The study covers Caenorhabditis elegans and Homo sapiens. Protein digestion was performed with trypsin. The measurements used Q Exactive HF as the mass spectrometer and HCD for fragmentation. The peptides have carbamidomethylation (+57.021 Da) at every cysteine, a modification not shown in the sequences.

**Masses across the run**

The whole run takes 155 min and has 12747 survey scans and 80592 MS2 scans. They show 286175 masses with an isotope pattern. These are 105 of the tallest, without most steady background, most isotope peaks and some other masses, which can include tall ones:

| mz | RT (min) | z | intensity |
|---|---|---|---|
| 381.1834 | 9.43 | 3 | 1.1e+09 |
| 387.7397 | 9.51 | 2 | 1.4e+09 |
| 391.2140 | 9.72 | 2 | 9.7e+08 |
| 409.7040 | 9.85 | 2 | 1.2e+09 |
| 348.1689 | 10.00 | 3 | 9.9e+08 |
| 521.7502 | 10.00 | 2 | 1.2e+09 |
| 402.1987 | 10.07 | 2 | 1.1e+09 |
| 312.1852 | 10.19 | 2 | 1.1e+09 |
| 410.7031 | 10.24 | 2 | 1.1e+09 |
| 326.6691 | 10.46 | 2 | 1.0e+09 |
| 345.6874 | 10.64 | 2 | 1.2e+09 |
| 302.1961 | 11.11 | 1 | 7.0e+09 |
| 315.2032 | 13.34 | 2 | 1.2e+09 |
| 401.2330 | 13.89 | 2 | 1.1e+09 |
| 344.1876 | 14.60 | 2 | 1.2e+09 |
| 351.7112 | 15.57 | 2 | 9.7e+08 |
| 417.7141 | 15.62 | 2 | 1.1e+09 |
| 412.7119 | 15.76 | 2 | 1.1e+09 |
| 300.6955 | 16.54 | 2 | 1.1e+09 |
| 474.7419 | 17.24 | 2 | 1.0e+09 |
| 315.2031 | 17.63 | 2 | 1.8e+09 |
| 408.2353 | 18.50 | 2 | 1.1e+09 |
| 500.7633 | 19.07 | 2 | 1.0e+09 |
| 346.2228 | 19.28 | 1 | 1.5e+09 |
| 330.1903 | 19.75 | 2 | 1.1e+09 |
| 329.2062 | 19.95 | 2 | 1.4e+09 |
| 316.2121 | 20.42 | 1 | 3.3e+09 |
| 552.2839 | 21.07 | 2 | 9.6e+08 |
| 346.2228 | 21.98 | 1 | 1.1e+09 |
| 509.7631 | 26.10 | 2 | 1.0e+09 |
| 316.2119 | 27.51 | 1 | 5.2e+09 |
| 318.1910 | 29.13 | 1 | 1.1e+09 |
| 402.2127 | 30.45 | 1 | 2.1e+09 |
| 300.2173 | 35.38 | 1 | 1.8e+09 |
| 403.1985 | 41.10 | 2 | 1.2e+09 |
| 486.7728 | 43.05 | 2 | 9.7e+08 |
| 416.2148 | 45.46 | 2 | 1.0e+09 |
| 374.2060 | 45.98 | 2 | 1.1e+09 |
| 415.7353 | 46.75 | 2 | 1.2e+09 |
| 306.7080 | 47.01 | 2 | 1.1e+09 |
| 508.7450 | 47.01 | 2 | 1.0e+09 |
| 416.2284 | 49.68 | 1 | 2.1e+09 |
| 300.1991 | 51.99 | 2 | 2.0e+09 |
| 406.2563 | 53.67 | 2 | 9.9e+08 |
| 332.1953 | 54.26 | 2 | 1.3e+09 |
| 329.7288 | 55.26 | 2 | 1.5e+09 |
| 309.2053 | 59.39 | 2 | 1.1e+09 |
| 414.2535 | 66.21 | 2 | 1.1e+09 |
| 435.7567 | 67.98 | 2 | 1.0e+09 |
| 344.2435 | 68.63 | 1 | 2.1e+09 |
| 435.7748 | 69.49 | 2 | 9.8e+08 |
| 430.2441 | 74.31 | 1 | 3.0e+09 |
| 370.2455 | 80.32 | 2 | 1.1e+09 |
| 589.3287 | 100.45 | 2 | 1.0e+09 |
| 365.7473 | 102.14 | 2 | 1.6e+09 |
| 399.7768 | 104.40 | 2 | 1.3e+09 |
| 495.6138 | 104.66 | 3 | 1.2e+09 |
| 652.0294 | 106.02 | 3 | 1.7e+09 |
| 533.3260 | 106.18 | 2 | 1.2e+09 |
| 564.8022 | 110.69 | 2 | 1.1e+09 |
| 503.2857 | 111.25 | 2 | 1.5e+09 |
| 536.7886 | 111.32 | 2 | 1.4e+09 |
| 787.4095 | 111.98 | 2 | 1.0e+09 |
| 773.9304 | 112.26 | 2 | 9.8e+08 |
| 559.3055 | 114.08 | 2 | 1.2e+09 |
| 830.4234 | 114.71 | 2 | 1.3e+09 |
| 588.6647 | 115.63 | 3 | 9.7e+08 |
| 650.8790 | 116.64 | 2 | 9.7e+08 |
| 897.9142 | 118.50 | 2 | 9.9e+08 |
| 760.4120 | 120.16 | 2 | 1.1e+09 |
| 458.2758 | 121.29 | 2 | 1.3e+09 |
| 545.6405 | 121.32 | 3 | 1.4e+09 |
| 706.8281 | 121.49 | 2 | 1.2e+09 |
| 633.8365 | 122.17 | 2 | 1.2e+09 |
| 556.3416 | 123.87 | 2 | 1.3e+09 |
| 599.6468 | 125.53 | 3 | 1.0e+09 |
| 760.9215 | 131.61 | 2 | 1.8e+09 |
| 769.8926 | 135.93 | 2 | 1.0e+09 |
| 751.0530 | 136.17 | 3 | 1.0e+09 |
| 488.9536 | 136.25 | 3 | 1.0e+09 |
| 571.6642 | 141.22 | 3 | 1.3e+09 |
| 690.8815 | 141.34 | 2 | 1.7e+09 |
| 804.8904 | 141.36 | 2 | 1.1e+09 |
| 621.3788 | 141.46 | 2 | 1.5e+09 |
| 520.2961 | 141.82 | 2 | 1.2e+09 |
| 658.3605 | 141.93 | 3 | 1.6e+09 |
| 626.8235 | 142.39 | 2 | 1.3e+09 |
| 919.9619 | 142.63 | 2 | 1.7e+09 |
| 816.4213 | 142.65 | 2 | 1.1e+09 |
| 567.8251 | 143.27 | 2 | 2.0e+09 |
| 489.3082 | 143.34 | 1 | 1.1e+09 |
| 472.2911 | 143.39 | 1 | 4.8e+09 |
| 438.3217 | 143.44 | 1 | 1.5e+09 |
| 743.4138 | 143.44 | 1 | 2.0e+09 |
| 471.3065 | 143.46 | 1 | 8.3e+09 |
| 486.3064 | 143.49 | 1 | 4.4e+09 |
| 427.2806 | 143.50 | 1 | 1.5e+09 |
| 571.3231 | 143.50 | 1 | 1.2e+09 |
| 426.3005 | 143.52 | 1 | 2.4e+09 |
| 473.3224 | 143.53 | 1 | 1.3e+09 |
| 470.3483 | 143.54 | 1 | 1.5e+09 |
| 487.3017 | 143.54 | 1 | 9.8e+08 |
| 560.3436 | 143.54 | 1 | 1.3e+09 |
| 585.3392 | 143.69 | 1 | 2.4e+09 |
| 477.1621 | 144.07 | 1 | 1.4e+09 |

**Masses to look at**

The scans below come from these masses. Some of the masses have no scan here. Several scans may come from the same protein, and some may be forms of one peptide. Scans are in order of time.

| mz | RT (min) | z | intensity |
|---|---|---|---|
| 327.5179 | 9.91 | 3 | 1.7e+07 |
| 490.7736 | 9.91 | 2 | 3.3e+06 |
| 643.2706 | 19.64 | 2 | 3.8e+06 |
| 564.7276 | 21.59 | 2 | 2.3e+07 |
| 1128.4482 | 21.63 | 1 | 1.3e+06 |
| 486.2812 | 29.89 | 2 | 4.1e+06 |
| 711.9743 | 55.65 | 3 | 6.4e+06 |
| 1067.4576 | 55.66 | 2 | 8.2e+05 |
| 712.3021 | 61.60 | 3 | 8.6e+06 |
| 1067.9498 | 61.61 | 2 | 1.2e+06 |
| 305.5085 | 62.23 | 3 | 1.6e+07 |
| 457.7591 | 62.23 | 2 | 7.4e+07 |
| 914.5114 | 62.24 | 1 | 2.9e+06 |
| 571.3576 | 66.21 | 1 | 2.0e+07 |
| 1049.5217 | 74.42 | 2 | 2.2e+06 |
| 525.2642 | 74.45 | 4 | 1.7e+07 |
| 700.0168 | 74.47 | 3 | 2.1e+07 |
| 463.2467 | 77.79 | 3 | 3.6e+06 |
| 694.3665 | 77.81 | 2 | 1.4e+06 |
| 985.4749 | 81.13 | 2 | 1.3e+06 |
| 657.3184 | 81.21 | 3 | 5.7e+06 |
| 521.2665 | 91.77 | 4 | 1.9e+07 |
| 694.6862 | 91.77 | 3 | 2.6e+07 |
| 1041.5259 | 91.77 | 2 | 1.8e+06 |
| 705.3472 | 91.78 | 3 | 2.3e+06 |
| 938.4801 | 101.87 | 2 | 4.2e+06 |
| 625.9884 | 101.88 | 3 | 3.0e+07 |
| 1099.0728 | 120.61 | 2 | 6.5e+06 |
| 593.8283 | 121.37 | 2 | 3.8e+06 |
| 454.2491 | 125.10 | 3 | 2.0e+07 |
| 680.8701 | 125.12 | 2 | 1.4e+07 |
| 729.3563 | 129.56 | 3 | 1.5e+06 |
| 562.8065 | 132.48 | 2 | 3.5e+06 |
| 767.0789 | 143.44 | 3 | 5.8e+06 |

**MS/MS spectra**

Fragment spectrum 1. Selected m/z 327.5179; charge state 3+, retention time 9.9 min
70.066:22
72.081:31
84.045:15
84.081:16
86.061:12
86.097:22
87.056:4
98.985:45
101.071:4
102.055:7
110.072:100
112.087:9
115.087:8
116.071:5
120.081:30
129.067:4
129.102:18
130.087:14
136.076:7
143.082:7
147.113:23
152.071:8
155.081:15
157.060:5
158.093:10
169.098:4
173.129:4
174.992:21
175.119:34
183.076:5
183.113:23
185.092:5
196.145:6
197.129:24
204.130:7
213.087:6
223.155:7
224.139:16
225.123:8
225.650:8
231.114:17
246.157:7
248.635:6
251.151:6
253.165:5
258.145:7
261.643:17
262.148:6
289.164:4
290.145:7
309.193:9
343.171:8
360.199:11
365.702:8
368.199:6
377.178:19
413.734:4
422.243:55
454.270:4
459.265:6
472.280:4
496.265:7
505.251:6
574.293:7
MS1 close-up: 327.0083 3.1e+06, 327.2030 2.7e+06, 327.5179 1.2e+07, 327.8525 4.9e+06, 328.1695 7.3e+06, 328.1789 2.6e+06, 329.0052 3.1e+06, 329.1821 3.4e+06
Best hit: HLRDVNAR - 99%
Source protein: Ribosomal protein L37 (rpl-37.1, O62388)
Labelled peaks:
- 110.072: H immonium
- 422.243: y7++
- 175.119: y1
- 72.081: V immonium
- 86.097: L/I immonium
- 261.643: b4++
- 360.199: y3
- 158.093: y1-NH3
- 112.087: R-NH3 immonium
- 365.702: y6++
- 343.171: y3-NH3
- 246.157: y2
- 223.155: a2
- 574.293: y5
- 204.130: b3++
- 459.265: y4
- 368.199: b6++
- 505.251: b4-NH3
- 251.151: b2
- 87.056: N immonium
- 413.734: y7-NH3++

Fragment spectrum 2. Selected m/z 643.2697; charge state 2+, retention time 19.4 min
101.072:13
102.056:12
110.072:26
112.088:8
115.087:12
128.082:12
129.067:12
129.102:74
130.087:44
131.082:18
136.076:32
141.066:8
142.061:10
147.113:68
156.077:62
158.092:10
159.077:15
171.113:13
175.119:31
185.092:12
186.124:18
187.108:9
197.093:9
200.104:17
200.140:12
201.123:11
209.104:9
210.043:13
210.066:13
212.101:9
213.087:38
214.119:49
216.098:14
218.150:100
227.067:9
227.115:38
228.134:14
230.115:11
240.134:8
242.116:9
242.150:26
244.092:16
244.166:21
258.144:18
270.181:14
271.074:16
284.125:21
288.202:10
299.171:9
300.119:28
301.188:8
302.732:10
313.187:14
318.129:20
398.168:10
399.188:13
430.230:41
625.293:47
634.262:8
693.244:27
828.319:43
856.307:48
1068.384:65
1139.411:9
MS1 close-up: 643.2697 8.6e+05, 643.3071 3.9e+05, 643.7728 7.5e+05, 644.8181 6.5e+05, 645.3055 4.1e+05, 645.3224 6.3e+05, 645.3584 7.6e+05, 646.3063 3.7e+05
Best hit: no peptide assigned

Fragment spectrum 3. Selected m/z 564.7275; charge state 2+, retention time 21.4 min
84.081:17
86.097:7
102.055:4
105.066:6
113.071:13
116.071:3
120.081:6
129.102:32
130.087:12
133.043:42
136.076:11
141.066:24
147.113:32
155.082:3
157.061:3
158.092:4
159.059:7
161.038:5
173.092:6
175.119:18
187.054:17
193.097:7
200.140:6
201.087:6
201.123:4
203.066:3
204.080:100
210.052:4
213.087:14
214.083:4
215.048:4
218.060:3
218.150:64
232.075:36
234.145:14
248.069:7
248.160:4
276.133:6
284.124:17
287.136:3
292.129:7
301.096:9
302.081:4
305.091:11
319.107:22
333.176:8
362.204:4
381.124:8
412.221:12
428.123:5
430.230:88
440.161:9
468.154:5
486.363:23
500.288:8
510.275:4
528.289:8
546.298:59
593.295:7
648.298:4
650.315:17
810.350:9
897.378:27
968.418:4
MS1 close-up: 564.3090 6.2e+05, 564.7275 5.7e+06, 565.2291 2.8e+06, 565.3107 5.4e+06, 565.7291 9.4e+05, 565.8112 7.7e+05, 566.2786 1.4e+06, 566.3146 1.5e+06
Best hit: CASCGYPDAK - 99%
Source protein: Ribosomal protein L37 (rpl-37.1, O62388)
Labelled peaks:
- 204.080: a2
- 430.230: y4
- 218.150: y2
- 133.043: a1
- 232.075: b2
- 129.102: y1-H2O
- 147.113: y1
- 897.378: y8
- 319.107: b3
- 284.124: PDA internal
- 84.081: K-NH3 immonium
- 650.315: y6
- 213.087: PD internal
- 412.221: y4-H2O
- 130.087: y1-NH3
- 305.091: SCG internal
- 136.076: Y immonium
- 810.350: y7
- 301.096: b3-H2O
- 381.124: CGY internal
- 333.176: y3
- 248.069: SC internal
- 593.295: y5
- 200.140: y2-H2O
- 468.154: SCGY internal
- 968.418: y9
- 201.123: y2-NH3
- 218.060: CG internal

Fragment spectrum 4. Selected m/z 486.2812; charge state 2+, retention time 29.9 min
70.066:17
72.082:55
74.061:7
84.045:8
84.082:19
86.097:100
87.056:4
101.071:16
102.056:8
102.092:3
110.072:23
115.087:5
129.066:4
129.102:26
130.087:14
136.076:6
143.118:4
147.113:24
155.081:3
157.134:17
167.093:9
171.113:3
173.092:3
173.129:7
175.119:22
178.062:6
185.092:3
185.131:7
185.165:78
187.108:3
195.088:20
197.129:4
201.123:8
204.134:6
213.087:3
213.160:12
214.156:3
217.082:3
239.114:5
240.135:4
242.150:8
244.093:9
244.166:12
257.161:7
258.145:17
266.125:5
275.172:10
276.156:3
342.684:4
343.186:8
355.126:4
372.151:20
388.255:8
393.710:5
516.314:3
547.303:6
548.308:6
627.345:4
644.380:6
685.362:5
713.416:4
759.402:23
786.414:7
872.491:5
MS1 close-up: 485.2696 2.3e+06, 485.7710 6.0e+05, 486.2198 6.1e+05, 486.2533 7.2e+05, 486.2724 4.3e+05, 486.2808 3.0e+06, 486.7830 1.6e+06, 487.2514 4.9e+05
Best hit: VIDQQIQK - 99%
Source protein: Transport and Golgi organization protein 1 homolog (CELE_T22C1.6, Q22666)
Labelled peaks:
- 86.097: L/I immonium
- 185.165: a2
- 72.082: V immonium
- 129.102: y1-H2O
- 147.113: y1
- 759.402: y6
- 372.151: DQQ internal
- 84.082: K-NH3 immonium
- 258.145: y2-NH3
- 101.071: Q immonium
- 130.087: y1-NH3
- 213.160: b2
- 275.172: y2
- 244.093: DQ internal
- 84.045: Q-NH3 immonium
- 388.255: y3
- 242.150: QI internal
- 257.161: y2-H2O
- 644.380: y5
- 872.491: y7
- 627.345: y5-NH3
- 516.314: y4
- 214.156: QI-CO internal

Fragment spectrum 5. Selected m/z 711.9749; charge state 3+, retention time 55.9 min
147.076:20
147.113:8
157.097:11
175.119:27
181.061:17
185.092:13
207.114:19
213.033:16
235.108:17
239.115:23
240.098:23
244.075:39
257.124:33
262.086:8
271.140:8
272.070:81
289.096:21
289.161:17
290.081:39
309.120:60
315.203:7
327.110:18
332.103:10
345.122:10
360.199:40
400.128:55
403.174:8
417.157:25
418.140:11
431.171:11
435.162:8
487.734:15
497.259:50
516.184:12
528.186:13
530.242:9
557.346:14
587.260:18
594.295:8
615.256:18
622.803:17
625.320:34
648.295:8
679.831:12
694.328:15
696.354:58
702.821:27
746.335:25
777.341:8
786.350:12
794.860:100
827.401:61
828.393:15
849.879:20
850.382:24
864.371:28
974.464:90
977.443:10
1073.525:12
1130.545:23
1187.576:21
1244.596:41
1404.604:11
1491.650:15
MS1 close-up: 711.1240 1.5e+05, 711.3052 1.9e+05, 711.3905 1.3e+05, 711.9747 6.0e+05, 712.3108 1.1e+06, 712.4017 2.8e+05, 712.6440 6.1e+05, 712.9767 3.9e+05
Best hit: ECQQPSCGGGVFMAQHANR - 99%
Source protein: Ubiquitin-like protein 1-ribosomal protein eS31 fusion protein (rps-27A, P37165)
Labelled peaks:
- 794.860: y15++
- 974.464: y8
- 272.070: b2-H2O
- 827.401: y7
- 696.354: y6
- 400.128: b3-H2O
- 497.259: y4
- 1244.596: y12
- 360.199: y3
- 290.081: b2
- 625.320: y5
- 257.124: QQ internal
- 702.821: y13++
- 175.119: y1
- 746.335: y14++
- 417.157: CQQ internal
- 850.382: y16-NH3++
- 1130.545: y10
- 1187.576: y11
- 289.096: CQ internal
- 849.879: y16-H2O++
- 327.110: PSC-H2O internal
- 622.803: y12++
- 289.161: y2
- 1491.650: y14
- 487.734: y8++
- 528.186: b4-H2O
- 185.092: PS internal
- 786.350: y15-NH3++
- 1073.525: y9
- 516.184: PSCGGG internal
- 157.097: GV internal
- 418.140: b3
- 332.103: CGGG internal
- 345.122: PSC internal
- 271.140: GGGV internal
- 262.086: a2
- 594.295: y11++

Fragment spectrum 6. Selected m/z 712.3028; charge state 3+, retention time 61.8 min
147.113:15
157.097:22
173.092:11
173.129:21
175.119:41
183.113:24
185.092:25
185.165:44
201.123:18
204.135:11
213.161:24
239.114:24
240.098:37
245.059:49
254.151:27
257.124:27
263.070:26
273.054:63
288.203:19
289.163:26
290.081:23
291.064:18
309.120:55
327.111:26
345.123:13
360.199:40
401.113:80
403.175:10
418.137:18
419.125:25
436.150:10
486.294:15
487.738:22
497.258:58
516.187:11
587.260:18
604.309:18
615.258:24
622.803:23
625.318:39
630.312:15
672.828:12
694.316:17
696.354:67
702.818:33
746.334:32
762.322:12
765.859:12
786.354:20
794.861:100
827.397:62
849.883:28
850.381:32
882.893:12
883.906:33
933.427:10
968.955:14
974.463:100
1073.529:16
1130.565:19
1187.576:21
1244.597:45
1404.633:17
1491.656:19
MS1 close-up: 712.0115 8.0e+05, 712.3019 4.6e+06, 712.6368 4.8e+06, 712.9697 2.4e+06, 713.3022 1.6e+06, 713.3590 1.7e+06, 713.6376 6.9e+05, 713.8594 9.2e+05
Against scan 5, this peptide measures about 0.98 Da heavier. Shared peaks include scan 5's y9, y11, y12, y12++, y13++, y14, y14++ and y15++. Moved by the same mass: scan 5's b3 to 419.125.
Best hit: ECQ[Deamidated]QPSCGGGVFMAQHANR - 85%
Source protein: Ubiquitin-like protein 1-ribosomal protein eS31 fusion protein (rps-27A, P37165)
Labelled peaks:
- 974.463: y8
- 794.861: y15++
- 401.113: b3-H2O
- 696.354: y6
- 827.397: y7
- 497.258: y4
- 1244.597: y12
- 175.119: y1
- 360.199: y3
- 625.318: y5
- 702.818: y13++
- 850.381: y16-NH3++
- 746.334: y14++
- 849.883: y16-H2O++
- 289.163: y2
- 327.111: PSC-H2O internal
- 419.125: b3
- 185.092: PS internal
- 290.081: b2
- 622.803: y12++
- 157.097: GV internal
- 487.738: y8++
- 1187.576: y11
- 786.354: y15-NH3++
- 1491.656: y14
- 418.137: CQ[Deamidated]Q internal
- 1404.633: y13
- 1073.529: y9
- 345.123: PSC internal
- 516.187: PSCGGG internal

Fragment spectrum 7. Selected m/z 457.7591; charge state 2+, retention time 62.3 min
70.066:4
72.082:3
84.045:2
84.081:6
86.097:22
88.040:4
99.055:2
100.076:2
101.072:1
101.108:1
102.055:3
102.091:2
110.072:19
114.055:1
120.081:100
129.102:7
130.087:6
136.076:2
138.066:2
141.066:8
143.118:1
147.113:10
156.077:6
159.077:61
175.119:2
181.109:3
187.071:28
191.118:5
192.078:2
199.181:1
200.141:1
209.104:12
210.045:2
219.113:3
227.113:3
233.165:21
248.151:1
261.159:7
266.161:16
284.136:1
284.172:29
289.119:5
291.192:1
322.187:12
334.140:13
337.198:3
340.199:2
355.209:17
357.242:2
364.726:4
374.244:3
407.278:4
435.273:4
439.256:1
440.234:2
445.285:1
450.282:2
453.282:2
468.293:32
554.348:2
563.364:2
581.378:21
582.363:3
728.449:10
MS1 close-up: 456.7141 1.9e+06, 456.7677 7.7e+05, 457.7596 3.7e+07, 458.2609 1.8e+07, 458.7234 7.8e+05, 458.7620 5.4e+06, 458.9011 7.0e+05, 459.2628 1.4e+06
Best hit: DAFILAHK - 99%
Source protein: Translocon-associated protein subunit beta (trap-2, Q22169)
Labelled peaks:
- 120.081: F immonium
- 159.077: a2
- 468.293: y4
- 284.172: y2
- 187.071: b2
- 86.097: L/I immonium
- 581.378: y5
- 233.165: FI-CO internal
- 110.072: H immonium
- 355.209: y3
- 266.161: y2-H2O
- 334.140: b3
- 209.104: AH internal
- 322.187: LAH internal
- 728.449: y6
- 147.113: y1
- 261.159: FI internal
- 129.102: y1-H2O
- 84.081: K-NH3 immonium
- 130.087: y1-NH3
- 191.118: AF-CO internal
- 435.273: ILAH internal
- 88.040: a1
- 364.726: y6++
- 374.244: FIL internal
- 337.198: y3-H2O
- 181.109: AH-CO internal
- 219.113: AF internal
- 450.282: y4-H2O
- 291.192: y5++
- 101.108: K immonium

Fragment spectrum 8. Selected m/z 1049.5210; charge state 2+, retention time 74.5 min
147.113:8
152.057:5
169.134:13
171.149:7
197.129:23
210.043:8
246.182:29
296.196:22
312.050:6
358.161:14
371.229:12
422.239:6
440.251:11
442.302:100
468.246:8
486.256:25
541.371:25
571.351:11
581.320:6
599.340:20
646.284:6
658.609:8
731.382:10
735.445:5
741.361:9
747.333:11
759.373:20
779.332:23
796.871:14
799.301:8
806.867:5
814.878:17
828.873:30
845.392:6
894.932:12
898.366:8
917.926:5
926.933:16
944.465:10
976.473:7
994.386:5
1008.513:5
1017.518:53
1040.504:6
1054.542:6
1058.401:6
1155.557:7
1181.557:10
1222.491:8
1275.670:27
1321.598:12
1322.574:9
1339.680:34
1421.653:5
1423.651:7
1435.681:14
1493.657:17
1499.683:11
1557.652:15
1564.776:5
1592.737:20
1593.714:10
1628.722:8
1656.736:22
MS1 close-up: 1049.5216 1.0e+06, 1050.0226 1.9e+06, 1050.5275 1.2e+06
Best hit: KLEDICPSTHNM[Oxidation]DVPVVK - 99%
Source protein: Eukaryotic translation initiation factor 5A-2 (iff-2, Q20751) (or a close relative)
Labelled peaks:
- 442.302: y4
- 1017.518: parent-CH4SO++
- 828.873: b14++
- 246.182: y2
- 1275.670: y12-CH4SO
- 486.256: b4
- 541.371: y5
- 197.129: VP internal
- 779.332: b13++
- 296.196: VPV internal
- 1656.736: b14
- 599.340: b5
- 759.373: b6
- 1592.737: b14-CH4SO
- 926.933: b16++
- 358.161: LED internal
- 169.134: VP-CO internal
- 371.229: b3
- 1181.557: b10
- 741.361: b6-H2O
- 468.246: b4-H2O
- 147.113: y1
- 976.473: b17++
- 1054.542: y9
- 917.926: b16-H2O++

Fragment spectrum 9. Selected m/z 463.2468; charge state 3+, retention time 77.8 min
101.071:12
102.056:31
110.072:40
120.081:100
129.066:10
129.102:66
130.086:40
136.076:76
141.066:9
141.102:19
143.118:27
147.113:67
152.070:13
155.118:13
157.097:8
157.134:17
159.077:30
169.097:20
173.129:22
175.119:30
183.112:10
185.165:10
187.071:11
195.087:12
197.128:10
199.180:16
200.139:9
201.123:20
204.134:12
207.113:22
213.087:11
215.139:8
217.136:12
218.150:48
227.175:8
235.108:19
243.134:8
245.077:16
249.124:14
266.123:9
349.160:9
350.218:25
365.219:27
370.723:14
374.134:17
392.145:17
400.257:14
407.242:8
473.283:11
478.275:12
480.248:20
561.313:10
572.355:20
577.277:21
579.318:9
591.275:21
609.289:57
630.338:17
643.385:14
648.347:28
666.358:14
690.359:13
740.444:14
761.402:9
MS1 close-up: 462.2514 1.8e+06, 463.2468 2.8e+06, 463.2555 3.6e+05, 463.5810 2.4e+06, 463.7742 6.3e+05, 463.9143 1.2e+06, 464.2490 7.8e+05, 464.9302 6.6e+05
Best hit: LVHGATSIEDFAK - 99%
Source protein: Vacuolar protein sorting-associated protein 28 homolog (vps-28, Q9NA26)
Labelled peaks:
- 120.081: F immonium
- 147.113: y1
- 129.102: y1-H2O
- 609.289: y5
- 218.150: y2
- 110.072: H immonium
- 130.086: y1-NH3
- 102.056: E immonium
- 648.347: b7-H2O
- 365.219: y3
- 350.218: b3
- 591.275: y5-H2O
- 201.123: y2-NH3
- 480.248: y4
- 392.145: EDF internal
- 374.134: EDF-H2O internal
- 245.077: ED internal
- 666.358: b7
- 195.087: HG internal
- 478.275: b5
- 101.071: GA-CO internal
- 561.313: b6-H2O
- 185.165: a2
- 183.112: y3++
- 129.066: GA internal
- 266.123: HGA internal
- 200.139: y2-H2O
- 579.318: b6
- 407.242: b4
- 243.134: IE internal
- 215.139: IE-CO internal

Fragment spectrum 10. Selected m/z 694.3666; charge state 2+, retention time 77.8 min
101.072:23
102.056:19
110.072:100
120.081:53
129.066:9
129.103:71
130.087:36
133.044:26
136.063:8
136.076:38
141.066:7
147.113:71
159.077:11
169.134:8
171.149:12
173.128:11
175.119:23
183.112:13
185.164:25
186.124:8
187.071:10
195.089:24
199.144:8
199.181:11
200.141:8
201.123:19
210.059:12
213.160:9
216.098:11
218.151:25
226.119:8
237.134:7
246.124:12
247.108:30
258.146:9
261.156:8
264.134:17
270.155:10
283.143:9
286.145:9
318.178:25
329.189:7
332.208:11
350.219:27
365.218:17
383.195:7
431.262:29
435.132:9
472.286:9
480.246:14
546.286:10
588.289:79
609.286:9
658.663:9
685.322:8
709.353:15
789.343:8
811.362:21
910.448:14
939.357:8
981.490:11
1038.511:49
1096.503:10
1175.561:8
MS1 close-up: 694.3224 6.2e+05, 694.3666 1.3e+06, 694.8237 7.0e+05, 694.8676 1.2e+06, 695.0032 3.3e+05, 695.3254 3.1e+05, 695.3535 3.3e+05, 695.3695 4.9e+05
Same neutral mass as scan 9, at another charge and at about the same time. Recurring here: that scan's b3, y1, y2, y3, y4 and y5.
Best hit: LVHGATSIEDFAK - 99%
Source protein: Vacuolar protein sorting-associated protein 28 homolog (vps-28, Q9NA26)
Labelled peaks:
- 110.072: H immonium
- 588.289: y11++
- 129.103: y1-H2O
- 147.113: y1
- 120.081: F immonium
- 1038.511: y10
- 130.087: y1-NH3
- 350.219: b3
- 185.164: a2
- 218.151: y2
- 195.089: HG internal
- 101.072: GA-CO internal
- 102.056: E immonium
- 201.123: y2-NH3
- 365.218: y3
- 480.246: y4
- 910.448: y8
- 332.208: b3-H2O
- 981.490: y9
- 129.066: GA internal
- 609.286: y5
- 213.160: b2
- 1175.561: y11
- 200.141: y2-H2O
- 237.134: VH internal

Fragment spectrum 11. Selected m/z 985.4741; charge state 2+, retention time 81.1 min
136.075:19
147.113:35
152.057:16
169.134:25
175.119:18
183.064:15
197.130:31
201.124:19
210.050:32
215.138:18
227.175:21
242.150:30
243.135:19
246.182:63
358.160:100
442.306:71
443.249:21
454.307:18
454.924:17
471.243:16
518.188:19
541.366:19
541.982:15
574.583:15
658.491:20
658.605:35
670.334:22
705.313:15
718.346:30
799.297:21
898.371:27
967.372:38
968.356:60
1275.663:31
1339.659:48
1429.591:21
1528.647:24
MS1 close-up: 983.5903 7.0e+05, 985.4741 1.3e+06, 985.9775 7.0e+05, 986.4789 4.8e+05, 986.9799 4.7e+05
Compared with scan 8, the neutral mass is about 128.09 Da lighter. Shared peaks include scan 8's y1, y2, y4 and y5. Shifted by that mass: scan 8's b3 to 243.135 (b2 here), b4 to 358.160 (b3 here), b5 to 471.243 (b4 here), b14 to 1528.647 (b13 here).
Best hit: LEDICPSTHNM[Oxidation]DVPVVK - 99%
Source protein: Eukaryotic translation initiation factor 5A-2 (iff-2, Q20751) (or a close relative)
Labelled peaks:
- 358.160: b3
- 442.306: y4
- 246.182: y2
- 1339.659: y12
- 147.113: y1
- 197.130: VP internal
- 1275.663: y12-CH4SO
- 169.134: VP-CO internal
- 1528.647: b13
- 670.334: y12++
- 1429.591: b12
- 443.249: a4
- 243.135: b2
- 541.366: y5
- 215.138: a2
- 471.243: b4

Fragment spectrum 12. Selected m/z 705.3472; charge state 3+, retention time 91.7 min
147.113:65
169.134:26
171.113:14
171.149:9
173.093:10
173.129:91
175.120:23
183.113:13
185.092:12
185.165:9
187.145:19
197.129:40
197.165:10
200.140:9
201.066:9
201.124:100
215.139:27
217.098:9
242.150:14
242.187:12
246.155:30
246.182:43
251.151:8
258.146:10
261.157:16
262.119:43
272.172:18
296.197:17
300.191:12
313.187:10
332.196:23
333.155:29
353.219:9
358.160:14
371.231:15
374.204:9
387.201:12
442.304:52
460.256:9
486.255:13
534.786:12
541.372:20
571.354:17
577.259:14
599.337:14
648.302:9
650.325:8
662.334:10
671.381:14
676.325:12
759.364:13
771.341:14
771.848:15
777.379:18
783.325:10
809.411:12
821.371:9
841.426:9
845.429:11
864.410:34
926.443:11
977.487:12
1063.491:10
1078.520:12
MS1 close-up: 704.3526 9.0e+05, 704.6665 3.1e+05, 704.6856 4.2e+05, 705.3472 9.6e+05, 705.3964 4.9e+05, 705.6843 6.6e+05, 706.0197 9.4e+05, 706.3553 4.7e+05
Best hit: KLEDICP[Oxidation]STHNM[Oxidation]DVPVVK - 40% or KLEDICPSTH[Oxidation]NM[Oxidation]DVPVVK - 30%
These differ only in where the modification sits.
Source protein: Eukaryotic translation initiation factor 5A-2 (iff-2, Q20751) (or a close relative), if the peptide is right
Labelled peaks, assuming the first:
- 173.129: y3++
- 147.113: y1
- 442.304: y4
- 246.182: y2
- 541.372: y5
- 296.197: VPV internal
- 371.231: b3
- 358.160: LED internal
- 599.337: b5
- 759.364: b6
- 486.255: b4
- 242.187: b2
- 353.219: b3-H2O

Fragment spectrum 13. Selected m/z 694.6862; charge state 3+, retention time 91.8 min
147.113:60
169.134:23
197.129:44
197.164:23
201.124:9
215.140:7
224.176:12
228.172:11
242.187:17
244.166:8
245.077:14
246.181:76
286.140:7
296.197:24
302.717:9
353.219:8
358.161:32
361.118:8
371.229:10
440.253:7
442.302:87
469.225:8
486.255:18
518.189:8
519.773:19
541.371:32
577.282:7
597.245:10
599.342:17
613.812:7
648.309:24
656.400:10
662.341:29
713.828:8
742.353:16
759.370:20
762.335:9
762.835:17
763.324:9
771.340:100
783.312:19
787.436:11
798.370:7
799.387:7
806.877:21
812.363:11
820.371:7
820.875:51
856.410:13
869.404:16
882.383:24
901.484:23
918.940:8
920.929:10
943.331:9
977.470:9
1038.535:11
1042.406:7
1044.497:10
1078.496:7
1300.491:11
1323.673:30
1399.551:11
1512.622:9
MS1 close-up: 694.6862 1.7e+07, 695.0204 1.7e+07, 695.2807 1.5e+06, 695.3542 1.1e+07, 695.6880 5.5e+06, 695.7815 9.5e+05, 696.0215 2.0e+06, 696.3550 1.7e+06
Compared with scan 8, this peptide measures about 15.99 Da lighter. Shared peaks include that scan's b3, b4, b5, b6, y1, y2, y4 and y5. Shifted by that mass, divided by the ion's charge: scan 8's b13++ to 771.340, b14++ to 820.875, b16++ to 918.940, y9 to 1038.535.
Best hit: KLEDICPSTHNMDVPVVK - 99%
Source protein: Eukaryotic translation initiation factor 5A-2 (iff-2, Q20751) (or a close relative)
Labelled peaks:
- 771.340: b13++
- 442.302: y4
- 246.181: y2
- 147.113: y1
- 820.875: b14++
- 197.129: VP internal
- 358.161: LED internal
- 541.371: y5
- 1323.673: y12
- 662.341: y12++
- 296.197: VPV internal
- 648.309: b11++
- 169.134: VP-CO internal
- 901.484: y8
- 759.370: b6
- 519.773: y9++
- 486.255: b4
- 762.835: b13-NH3++
- 242.187: b2
- 599.342: b5
- 742.353: y13++
- 869.404: b15++
- 245.077: ED internal
- 856.410: b7
- 224.176: b2-H2O
- 787.436: y7
- 812.363: b14-NH3++
- 228.172: y2-H2O
- 1038.535: y9
- 920.929: y16++
- 371.229: b3
- 1044.497: b9
- 656.400: y6
- 977.470: y17++
- 762.335: b13-H2O++
- 518.189: EDIC internal
- 469.225: b4-NH3
- 713.828: b12++
- 361.118: NMD internal
- 353.219: b3-H2O
- 918.940: b16++
- 286.140: PST internal
- 613.812: y11++

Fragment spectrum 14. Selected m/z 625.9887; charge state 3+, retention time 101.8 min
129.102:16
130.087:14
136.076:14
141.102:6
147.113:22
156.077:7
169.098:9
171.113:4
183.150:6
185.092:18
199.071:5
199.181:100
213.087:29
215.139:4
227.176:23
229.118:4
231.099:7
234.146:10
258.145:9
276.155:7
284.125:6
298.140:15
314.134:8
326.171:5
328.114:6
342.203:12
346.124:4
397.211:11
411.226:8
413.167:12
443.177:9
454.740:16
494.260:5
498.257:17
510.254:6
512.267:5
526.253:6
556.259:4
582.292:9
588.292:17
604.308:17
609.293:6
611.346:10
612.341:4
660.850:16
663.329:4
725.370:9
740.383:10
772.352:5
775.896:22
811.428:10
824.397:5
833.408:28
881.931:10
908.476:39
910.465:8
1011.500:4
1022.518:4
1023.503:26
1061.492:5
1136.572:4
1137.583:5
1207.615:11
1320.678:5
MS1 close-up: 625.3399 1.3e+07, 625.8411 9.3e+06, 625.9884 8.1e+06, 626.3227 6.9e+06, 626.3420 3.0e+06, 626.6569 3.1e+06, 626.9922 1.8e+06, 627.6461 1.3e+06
Best hit: LPDTELGQQIRDAYEK - 99%
Source protein: Eukaryotic translation initiation factor 5A-2 (iff-2, Q20751)
Labelled peaks:
- 833.408: y14++
- 775.896: y13++
- 147.113: y1
- 588.292: y15+++
- 604.308: y10++
- 660.850: y11++
- 129.102: y1-H2O
- 130.087: y1-NH3
- 136.076: Y immonium
- 1207.615: y10
- 881.931: y15++
- 725.370: y12++
- 258.145: y2-H2O
- 443.177: PDTE internal
- 314.134: PDT internal
- 276.155: y2
- 183.150: a2
- 328.114: DTE-H2O internal
- 510.254: y4
- 326.171: b3
- 824.397: y14-H2O++
- 1320.678: y11
- 346.124: DTE internal
- 1022.518: y8
- 556.259: b5
Apparently also in the isolation window: IIDPAELTYSK, 2+, precursor 625.34. Ions: b2 227.176, y2 234.146, b3 342.203, y3 397.211, y4 498.257, y6 740.383, y8 908.476, y9 1023.503

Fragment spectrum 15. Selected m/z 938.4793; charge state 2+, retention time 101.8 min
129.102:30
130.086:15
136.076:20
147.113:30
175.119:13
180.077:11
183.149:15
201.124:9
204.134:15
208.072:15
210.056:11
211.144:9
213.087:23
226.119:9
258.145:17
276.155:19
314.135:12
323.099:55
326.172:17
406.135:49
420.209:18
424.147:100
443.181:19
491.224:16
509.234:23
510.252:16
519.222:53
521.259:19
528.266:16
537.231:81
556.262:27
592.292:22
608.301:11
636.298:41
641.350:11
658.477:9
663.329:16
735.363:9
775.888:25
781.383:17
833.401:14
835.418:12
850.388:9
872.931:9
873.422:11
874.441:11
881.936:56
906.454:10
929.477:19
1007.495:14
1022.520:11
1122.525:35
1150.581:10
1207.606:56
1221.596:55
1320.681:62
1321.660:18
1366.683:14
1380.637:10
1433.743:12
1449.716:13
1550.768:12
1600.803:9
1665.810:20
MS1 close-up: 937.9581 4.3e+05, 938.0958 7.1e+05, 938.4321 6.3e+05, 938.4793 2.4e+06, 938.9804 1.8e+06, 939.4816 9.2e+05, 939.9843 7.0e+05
The same neutral mass as scan 14, at another charge and at about the same time. Shared peaks include scan 14's y2, y4, y8, y10, y11, y13++, y14++ and y15++.
Best hit: LPDTELGQQIRDAYEK - 99%
Source protein: Eukaryotic translation initiation factor 5A-2 (iff-2, Q20751)
Labelled peaks:
- 1320.681: y11
- 1207.606: y10
- 881.936: y15++
- 129.102: y1-H2O
- 147.113: y1
- 556.262: b5
- 775.888: y13++
- 136.076: Y immonium
- 1665.810: y14
- 929.477: parent-H2O++
- 276.155: y2
- 326.172: b3
- 258.145: y2-H2O
- 781.383: y6
- 528.266: a5
- 510.252: y4
- 130.086: y1-NH3
- 183.149: a2
- 833.401: y14++
- 1366.683: b12
- 1449.716: y12
- 1550.768: y13
- 314.135: PDT internal
- 1022.520: y8
- 873.422: y15-NH3++
- 1150.581: y9
- 211.144: b2
- 1600.803: b14
- 872.931: y15-H2O++

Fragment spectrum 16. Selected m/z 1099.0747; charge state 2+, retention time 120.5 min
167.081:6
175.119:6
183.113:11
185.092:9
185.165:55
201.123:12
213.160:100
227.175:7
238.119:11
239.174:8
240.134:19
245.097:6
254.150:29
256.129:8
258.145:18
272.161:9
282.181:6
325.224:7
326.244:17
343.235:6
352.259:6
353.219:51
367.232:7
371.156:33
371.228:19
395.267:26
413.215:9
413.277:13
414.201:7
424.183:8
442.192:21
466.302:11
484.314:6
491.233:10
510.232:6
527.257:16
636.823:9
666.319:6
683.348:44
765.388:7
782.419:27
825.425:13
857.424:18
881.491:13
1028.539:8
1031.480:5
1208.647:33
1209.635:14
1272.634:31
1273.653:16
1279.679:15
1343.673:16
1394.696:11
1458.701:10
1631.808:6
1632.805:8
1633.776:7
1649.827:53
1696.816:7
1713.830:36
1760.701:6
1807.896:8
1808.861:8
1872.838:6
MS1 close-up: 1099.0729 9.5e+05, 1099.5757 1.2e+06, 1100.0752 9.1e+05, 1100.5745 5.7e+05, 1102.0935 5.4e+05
Best hit: unknown

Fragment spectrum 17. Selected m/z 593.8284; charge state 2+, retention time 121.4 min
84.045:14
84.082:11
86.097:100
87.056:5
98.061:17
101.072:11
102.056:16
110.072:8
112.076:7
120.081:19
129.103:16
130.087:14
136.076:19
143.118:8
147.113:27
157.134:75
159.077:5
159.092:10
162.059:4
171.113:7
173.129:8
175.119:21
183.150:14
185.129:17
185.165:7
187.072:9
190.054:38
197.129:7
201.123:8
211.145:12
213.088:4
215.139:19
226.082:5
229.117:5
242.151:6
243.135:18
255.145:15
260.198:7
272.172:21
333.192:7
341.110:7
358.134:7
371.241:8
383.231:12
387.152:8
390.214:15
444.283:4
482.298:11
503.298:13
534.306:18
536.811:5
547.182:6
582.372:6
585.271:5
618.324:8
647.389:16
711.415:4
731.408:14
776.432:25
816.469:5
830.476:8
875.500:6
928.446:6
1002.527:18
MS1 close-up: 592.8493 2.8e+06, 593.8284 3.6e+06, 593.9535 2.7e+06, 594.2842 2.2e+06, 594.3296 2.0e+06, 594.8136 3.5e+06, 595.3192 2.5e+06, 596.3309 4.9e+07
Best hit: AIGEEAILGWK - 99%
Source protein: Eukaryotic translation initiation factor 5A-2 (iff-2, Q20751)
Labelled peaks:
- 86.097: L/I immonium
- 157.134: a2
- 147.113: y1
- 1002.527: y9
- 185.129: b2
- 129.103: y1-H2O
- 102.056: E immonium
- 390.214: y3
- 84.045: E-H2O immonium
- 130.087: y1-NH3
- 503.298: y4
- 84.082: K-NH3 immonium
- 159.092: W immonium
- 387.152: GEEA internal
- 333.192: y2
- 242.151: b3
- 816.469: y7

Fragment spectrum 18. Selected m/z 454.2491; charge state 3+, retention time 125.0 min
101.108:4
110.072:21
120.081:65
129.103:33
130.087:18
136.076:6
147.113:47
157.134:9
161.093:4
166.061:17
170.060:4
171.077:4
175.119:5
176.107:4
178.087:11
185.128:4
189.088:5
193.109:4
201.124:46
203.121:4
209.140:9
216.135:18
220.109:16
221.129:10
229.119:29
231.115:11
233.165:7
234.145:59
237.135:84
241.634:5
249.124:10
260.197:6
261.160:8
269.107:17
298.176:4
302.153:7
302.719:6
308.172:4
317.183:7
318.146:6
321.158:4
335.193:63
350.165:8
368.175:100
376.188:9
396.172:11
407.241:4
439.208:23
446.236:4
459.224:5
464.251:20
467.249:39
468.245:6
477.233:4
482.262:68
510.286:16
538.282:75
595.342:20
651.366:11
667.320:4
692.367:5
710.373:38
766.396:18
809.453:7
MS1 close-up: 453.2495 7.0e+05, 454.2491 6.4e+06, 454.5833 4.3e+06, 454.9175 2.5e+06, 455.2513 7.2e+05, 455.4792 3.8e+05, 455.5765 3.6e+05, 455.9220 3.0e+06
Best hit: VHMVAIDIFTSK - 99%
Source protein: Eukaryotic translation initiation factor 5A-2 (iff-2, Q20751)
Labelled peaks:
- 368.175: b3
- 237.135: b2
- 538.282: b5
- 482.262: y4
- 120.081: F immonium
- 335.193: y3
- 234.145: y2
- 147.113: y1
- 201.124: ID-CO internal
- 710.373: y6
- 129.103: y1-H2O
- 229.119: ID internal
- 110.072: H immonium
- 464.251: y4-H2O
- 595.342: y5
- 216.135: y2-H2O
- 766.396: b7
- 130.087: y1-NH3
- 269.107: HM internal
- 510.286: a5
- 231.115: MV internal
- 651.366: b6
- 249.124: FT internal
- 221.129: FT-CO internal
- 376.188: DIF internal
- 209.140: a2
- 157.134: AI-CO internal
- 261.160: IF internal
- 350.165: b3-H2O
- 233.165: IF-CO internal
- 317.183: y3-H2O
- 302.153: MVA internal
- 189.088: TS internal
- 692.367: y6-H2O
- 241.634: y4++
- 171.077: TS-H2O internal
- 185.128: AI internal
- 203.121: MV-CO internal
- 161.093: TS-CO internal
- 298.176: y5++
- 477.233: DIFT internal
- 101.108: K immonium

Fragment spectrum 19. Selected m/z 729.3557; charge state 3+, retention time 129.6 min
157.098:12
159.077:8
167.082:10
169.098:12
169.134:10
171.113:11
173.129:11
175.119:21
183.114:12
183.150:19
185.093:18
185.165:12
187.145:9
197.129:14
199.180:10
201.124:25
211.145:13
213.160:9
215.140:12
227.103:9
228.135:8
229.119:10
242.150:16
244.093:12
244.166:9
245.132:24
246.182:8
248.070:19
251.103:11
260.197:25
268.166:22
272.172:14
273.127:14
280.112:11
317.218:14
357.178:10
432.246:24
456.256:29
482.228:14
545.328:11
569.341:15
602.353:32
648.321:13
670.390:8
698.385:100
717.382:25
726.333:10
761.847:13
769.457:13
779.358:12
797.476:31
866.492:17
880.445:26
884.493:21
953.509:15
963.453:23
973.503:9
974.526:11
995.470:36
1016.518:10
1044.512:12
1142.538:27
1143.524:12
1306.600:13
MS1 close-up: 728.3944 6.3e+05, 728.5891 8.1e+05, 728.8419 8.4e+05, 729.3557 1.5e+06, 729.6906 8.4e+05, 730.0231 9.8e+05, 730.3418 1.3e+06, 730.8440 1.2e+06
Best hit: IRADIEVSCFDYDGIDAVK - 99%
Source protein: Eukaryotic translation initiation factor 2 subunit 1 (eif-2alpha, Q9BKU3)
Labelled peaks:
- 698.385: b6
- 995.470: y9
- 602.353: y6
- 456.256: b4
- 1142.538: y10
- 880.445: y8
- 717.382: y7
- 432.246: y4
- 884.493: b8
- 569.341: b5
- 317.218: y3
- 1306.600: b11
- 1044.512: b9
- 545.328: y5
- 357.178: GIDA internal
- 1016.518: a9
- 726.333: b12-H2O++
- 670.390: a6
- 246.182: y2

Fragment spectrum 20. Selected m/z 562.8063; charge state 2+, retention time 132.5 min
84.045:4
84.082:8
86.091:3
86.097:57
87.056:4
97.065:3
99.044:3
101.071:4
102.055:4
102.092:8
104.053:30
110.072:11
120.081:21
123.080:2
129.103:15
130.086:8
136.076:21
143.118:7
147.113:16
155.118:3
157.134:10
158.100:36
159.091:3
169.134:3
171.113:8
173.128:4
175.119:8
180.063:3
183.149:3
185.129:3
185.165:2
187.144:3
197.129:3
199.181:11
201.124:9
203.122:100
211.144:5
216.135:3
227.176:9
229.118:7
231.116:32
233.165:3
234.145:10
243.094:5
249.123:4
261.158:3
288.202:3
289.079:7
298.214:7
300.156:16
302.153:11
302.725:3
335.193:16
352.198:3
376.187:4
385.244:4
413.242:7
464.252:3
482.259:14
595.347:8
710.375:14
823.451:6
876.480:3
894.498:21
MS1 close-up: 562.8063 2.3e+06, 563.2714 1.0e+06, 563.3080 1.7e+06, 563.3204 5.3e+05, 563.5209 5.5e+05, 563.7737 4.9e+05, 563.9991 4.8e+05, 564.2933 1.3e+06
Relative to scan 18, the neutral mass is about 236.13 Da lighter. The peaks in common include scan 18's y1, y2, y3, y4, y5 and y6. Shifted by that mass: that scan's b5 to 302.153 (b3 here).
Best hit: MVAIDIFTSK - 99%
Source protein: Eukaryotic translation initiation factor 5A-2 (iff-2, Q20751)
Labelled peaks:
- 203.122: a2
- 86.097: L/I immonium
- 231.116: b2
- 104.053: M immonium
- 894.498: y8
- 120.081: F immonium
- 300.156: AID internal
- 335.193: y3
- 147.113: y1
- 129.103: y1-H2O
- 710.375: y6
- 482.259: y4
- 302.153: b3
- 157.134: AI-CO internal
- 234.145: y2
- 201.124: ID-CO internal
- 171.113: VA internal
- 84.082: K-NH3 immonium
- 595.347: y5
- 130.086: y1-NH3
- 143.118: VA-CO internal
- 413.242: AIDI internal
- 229.118: ID internal
- 823.451: y7
- 376.187: DIF internal
- 249.123: FT internal
- 261.158: IF internal
- 464.252: y4-H2O
- 185.129: AI internal
- 876.480: y8-H2O
- 216.135: y2-H2O
- 233.165: IF-CO internal

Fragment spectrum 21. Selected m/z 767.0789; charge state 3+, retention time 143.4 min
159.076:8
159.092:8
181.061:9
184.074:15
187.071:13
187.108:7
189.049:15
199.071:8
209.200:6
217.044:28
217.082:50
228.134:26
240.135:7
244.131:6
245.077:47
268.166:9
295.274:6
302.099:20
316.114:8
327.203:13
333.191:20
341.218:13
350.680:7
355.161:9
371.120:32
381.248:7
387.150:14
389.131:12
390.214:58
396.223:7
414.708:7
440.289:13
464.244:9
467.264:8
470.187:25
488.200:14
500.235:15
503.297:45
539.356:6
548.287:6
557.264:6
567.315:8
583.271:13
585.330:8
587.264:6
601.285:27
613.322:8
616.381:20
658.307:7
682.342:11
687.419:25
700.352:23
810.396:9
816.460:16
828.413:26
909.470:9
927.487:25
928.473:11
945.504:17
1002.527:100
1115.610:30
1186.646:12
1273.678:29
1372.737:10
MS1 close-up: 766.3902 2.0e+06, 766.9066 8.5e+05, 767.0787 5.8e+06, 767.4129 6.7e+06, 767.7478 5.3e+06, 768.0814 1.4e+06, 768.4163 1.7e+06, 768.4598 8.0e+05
Against scan 17, the neutral mass is about 1112.57 Da heavier. The peaks in common include scan 17's y2, y3, y4, y7 and y9.
Best hit: DEGSVLVQVVSAIGEEAILGWK - 99%
Source protein: Eukaryotic translation initiation factor 5A-2 (iff-2, Q20751)
Labelled peaks:
- 1002.527: y9
- 390.214: y3
- 217.082: a2
- 245.077: b2
- 503.297: y4
- 371.120: b4-H2O
- 1115.610: y10
- 1273.678: y12
- 601.285: b6
- 828.413: b8
- 228.134: VQ internal
- 470.187: b5-H2O
- 927.487: b9
- 687.419: y6
- 700.352: b7
- 333.191: y2
- 616.381: y5
- 302.099: b3
- 945.504: y8
- 816.460: y7
- 488.200: b5
- 387.150: GEEA internal
- 187.071: EG internal
- 327.203: VQV internal
- 583.271: b6-H2O
- 440.289: VLVQ internal
- 341.218: LVQ internal
- 389.131: b4
- 1186.646: y11
- 682.342: b7-H2O
- 928.473: y8-NH3
- 1372.737: y13
- 810.396: b8-H2O
- 909.470: b9-H2O
- 159.092: W immonium
- 316.114: GEE internal
- 159.076: SA internal
- 187.108: SV internal
- 244.131: GSV internal

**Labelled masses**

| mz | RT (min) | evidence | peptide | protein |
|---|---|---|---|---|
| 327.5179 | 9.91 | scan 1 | HLRDVNAR | rpl-37.1 |
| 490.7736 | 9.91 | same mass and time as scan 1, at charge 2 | HLRDVNAR | rpl-37.1 |
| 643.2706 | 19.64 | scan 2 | unknown | - |
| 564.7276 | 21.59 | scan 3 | CASCGYPDAK | rpl-37.1 |
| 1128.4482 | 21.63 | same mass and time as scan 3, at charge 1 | CASCGYPDAK | rpl-37.1 |
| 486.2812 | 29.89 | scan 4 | VIDQQIQK | Transport and Golgi organization protein 1 homolog (Q22666) |
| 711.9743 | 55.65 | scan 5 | ECQQPSCGGGVFMAQHANR | rps-27A |
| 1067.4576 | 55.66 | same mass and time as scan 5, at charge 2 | ECQQPSCGGGVFMAQHANR | rps-27A |
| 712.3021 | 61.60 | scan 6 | ECQ[Deamidated]QPSCGGGVFMAQHANR | rps-27A |
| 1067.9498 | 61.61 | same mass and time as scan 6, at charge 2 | ECQ[Deamidated]QPSCGGGVFMAQHANR | rps-27A |
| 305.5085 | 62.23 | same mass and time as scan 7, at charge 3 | DAFILAHK | trap-2 |
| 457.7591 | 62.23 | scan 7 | DAFILAHK | trap-2 |
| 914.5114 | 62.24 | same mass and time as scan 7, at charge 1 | DAFILAHK | trap-2 |
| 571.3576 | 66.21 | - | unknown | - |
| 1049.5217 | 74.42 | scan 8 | KLEDICPSTHNM[Oxidation]DVPVVK | iff-2 (or a close relative) |
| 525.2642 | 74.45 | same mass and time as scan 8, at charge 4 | KLEDICPSTHNM[Oxidation]DVPVVK | iff-2 (or a close relative) |
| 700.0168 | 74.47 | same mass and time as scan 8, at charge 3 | KLEDICPSTHNM[Oxidation]DVPVVK | iff-2 (or a close relative) |
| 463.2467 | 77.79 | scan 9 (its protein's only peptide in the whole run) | LVHGATSIEDFAK | vps-28 (rests on one peptide) |
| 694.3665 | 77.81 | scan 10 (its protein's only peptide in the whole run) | LVHGATSIEDFAK | vps-28 (rests on one peptide) |
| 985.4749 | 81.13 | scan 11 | LEDICPSTHNM[Oxidation]DVPVVK | iff-2 (or a close relative) |
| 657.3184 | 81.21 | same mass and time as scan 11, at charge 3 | LEDICPSTHNM[Oxidation]DVPVVK | iff-2 (or a close relative) |
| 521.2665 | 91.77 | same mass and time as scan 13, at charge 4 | KLEDICPSTHNMDVPVVK | iff-2 (or a close relative) |
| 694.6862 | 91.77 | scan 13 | KLEDICPSTHNMDVPVVK | iff-2 (or a close relative) |
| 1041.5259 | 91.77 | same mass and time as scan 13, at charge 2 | KLEDICPSTHNMDVPVVK | iff-2 (or a close relative) |
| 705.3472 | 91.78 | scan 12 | KLEDICP[Oxidation]STHNM[Oxidation]DVPVVK (only a guess) | iff-2 (or a close relative), if the peptide is right |
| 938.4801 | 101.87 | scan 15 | LPDTELGQQIRDAYEK | iff-2 |
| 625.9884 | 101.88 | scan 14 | LPDTELGQQIRDAYEK | iff-2 |
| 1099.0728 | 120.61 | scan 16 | unknown | - |
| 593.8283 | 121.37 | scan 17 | AIGEEAILGWK | iff-2 |
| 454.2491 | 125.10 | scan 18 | VHMVAIDIFTSK | iff-2 |
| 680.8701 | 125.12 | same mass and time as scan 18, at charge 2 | VHMVAIDIFTSK | iff-2 |
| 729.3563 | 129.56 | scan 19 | IRADIEVSCFDYDGIDAVK | eif-2alpha |
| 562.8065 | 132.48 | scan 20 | MVAIDIFTSK | iff-2 |
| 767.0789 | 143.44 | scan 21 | DEGSVLVQVVSAIGEEAILGWK | iff-2 |

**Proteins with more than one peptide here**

- Scans 1 and 3: 2 peptides of Ribosomal protein L37 (rpl-37.1, O62388). These scans cover residues 34-43 and 66-73 of its 92 residues.
- Scans 8, 11, 13, 14, 15, 17, 18, 20 and 21: 7 peptides of Eukaryotic translation initiation factor 5A-2 (iff-2, Q20751). These scans cover residues 60-89 and 119-156 of its 161 residues. 2 of the peptides could also come from a close relative. Scan 12 may belong here too.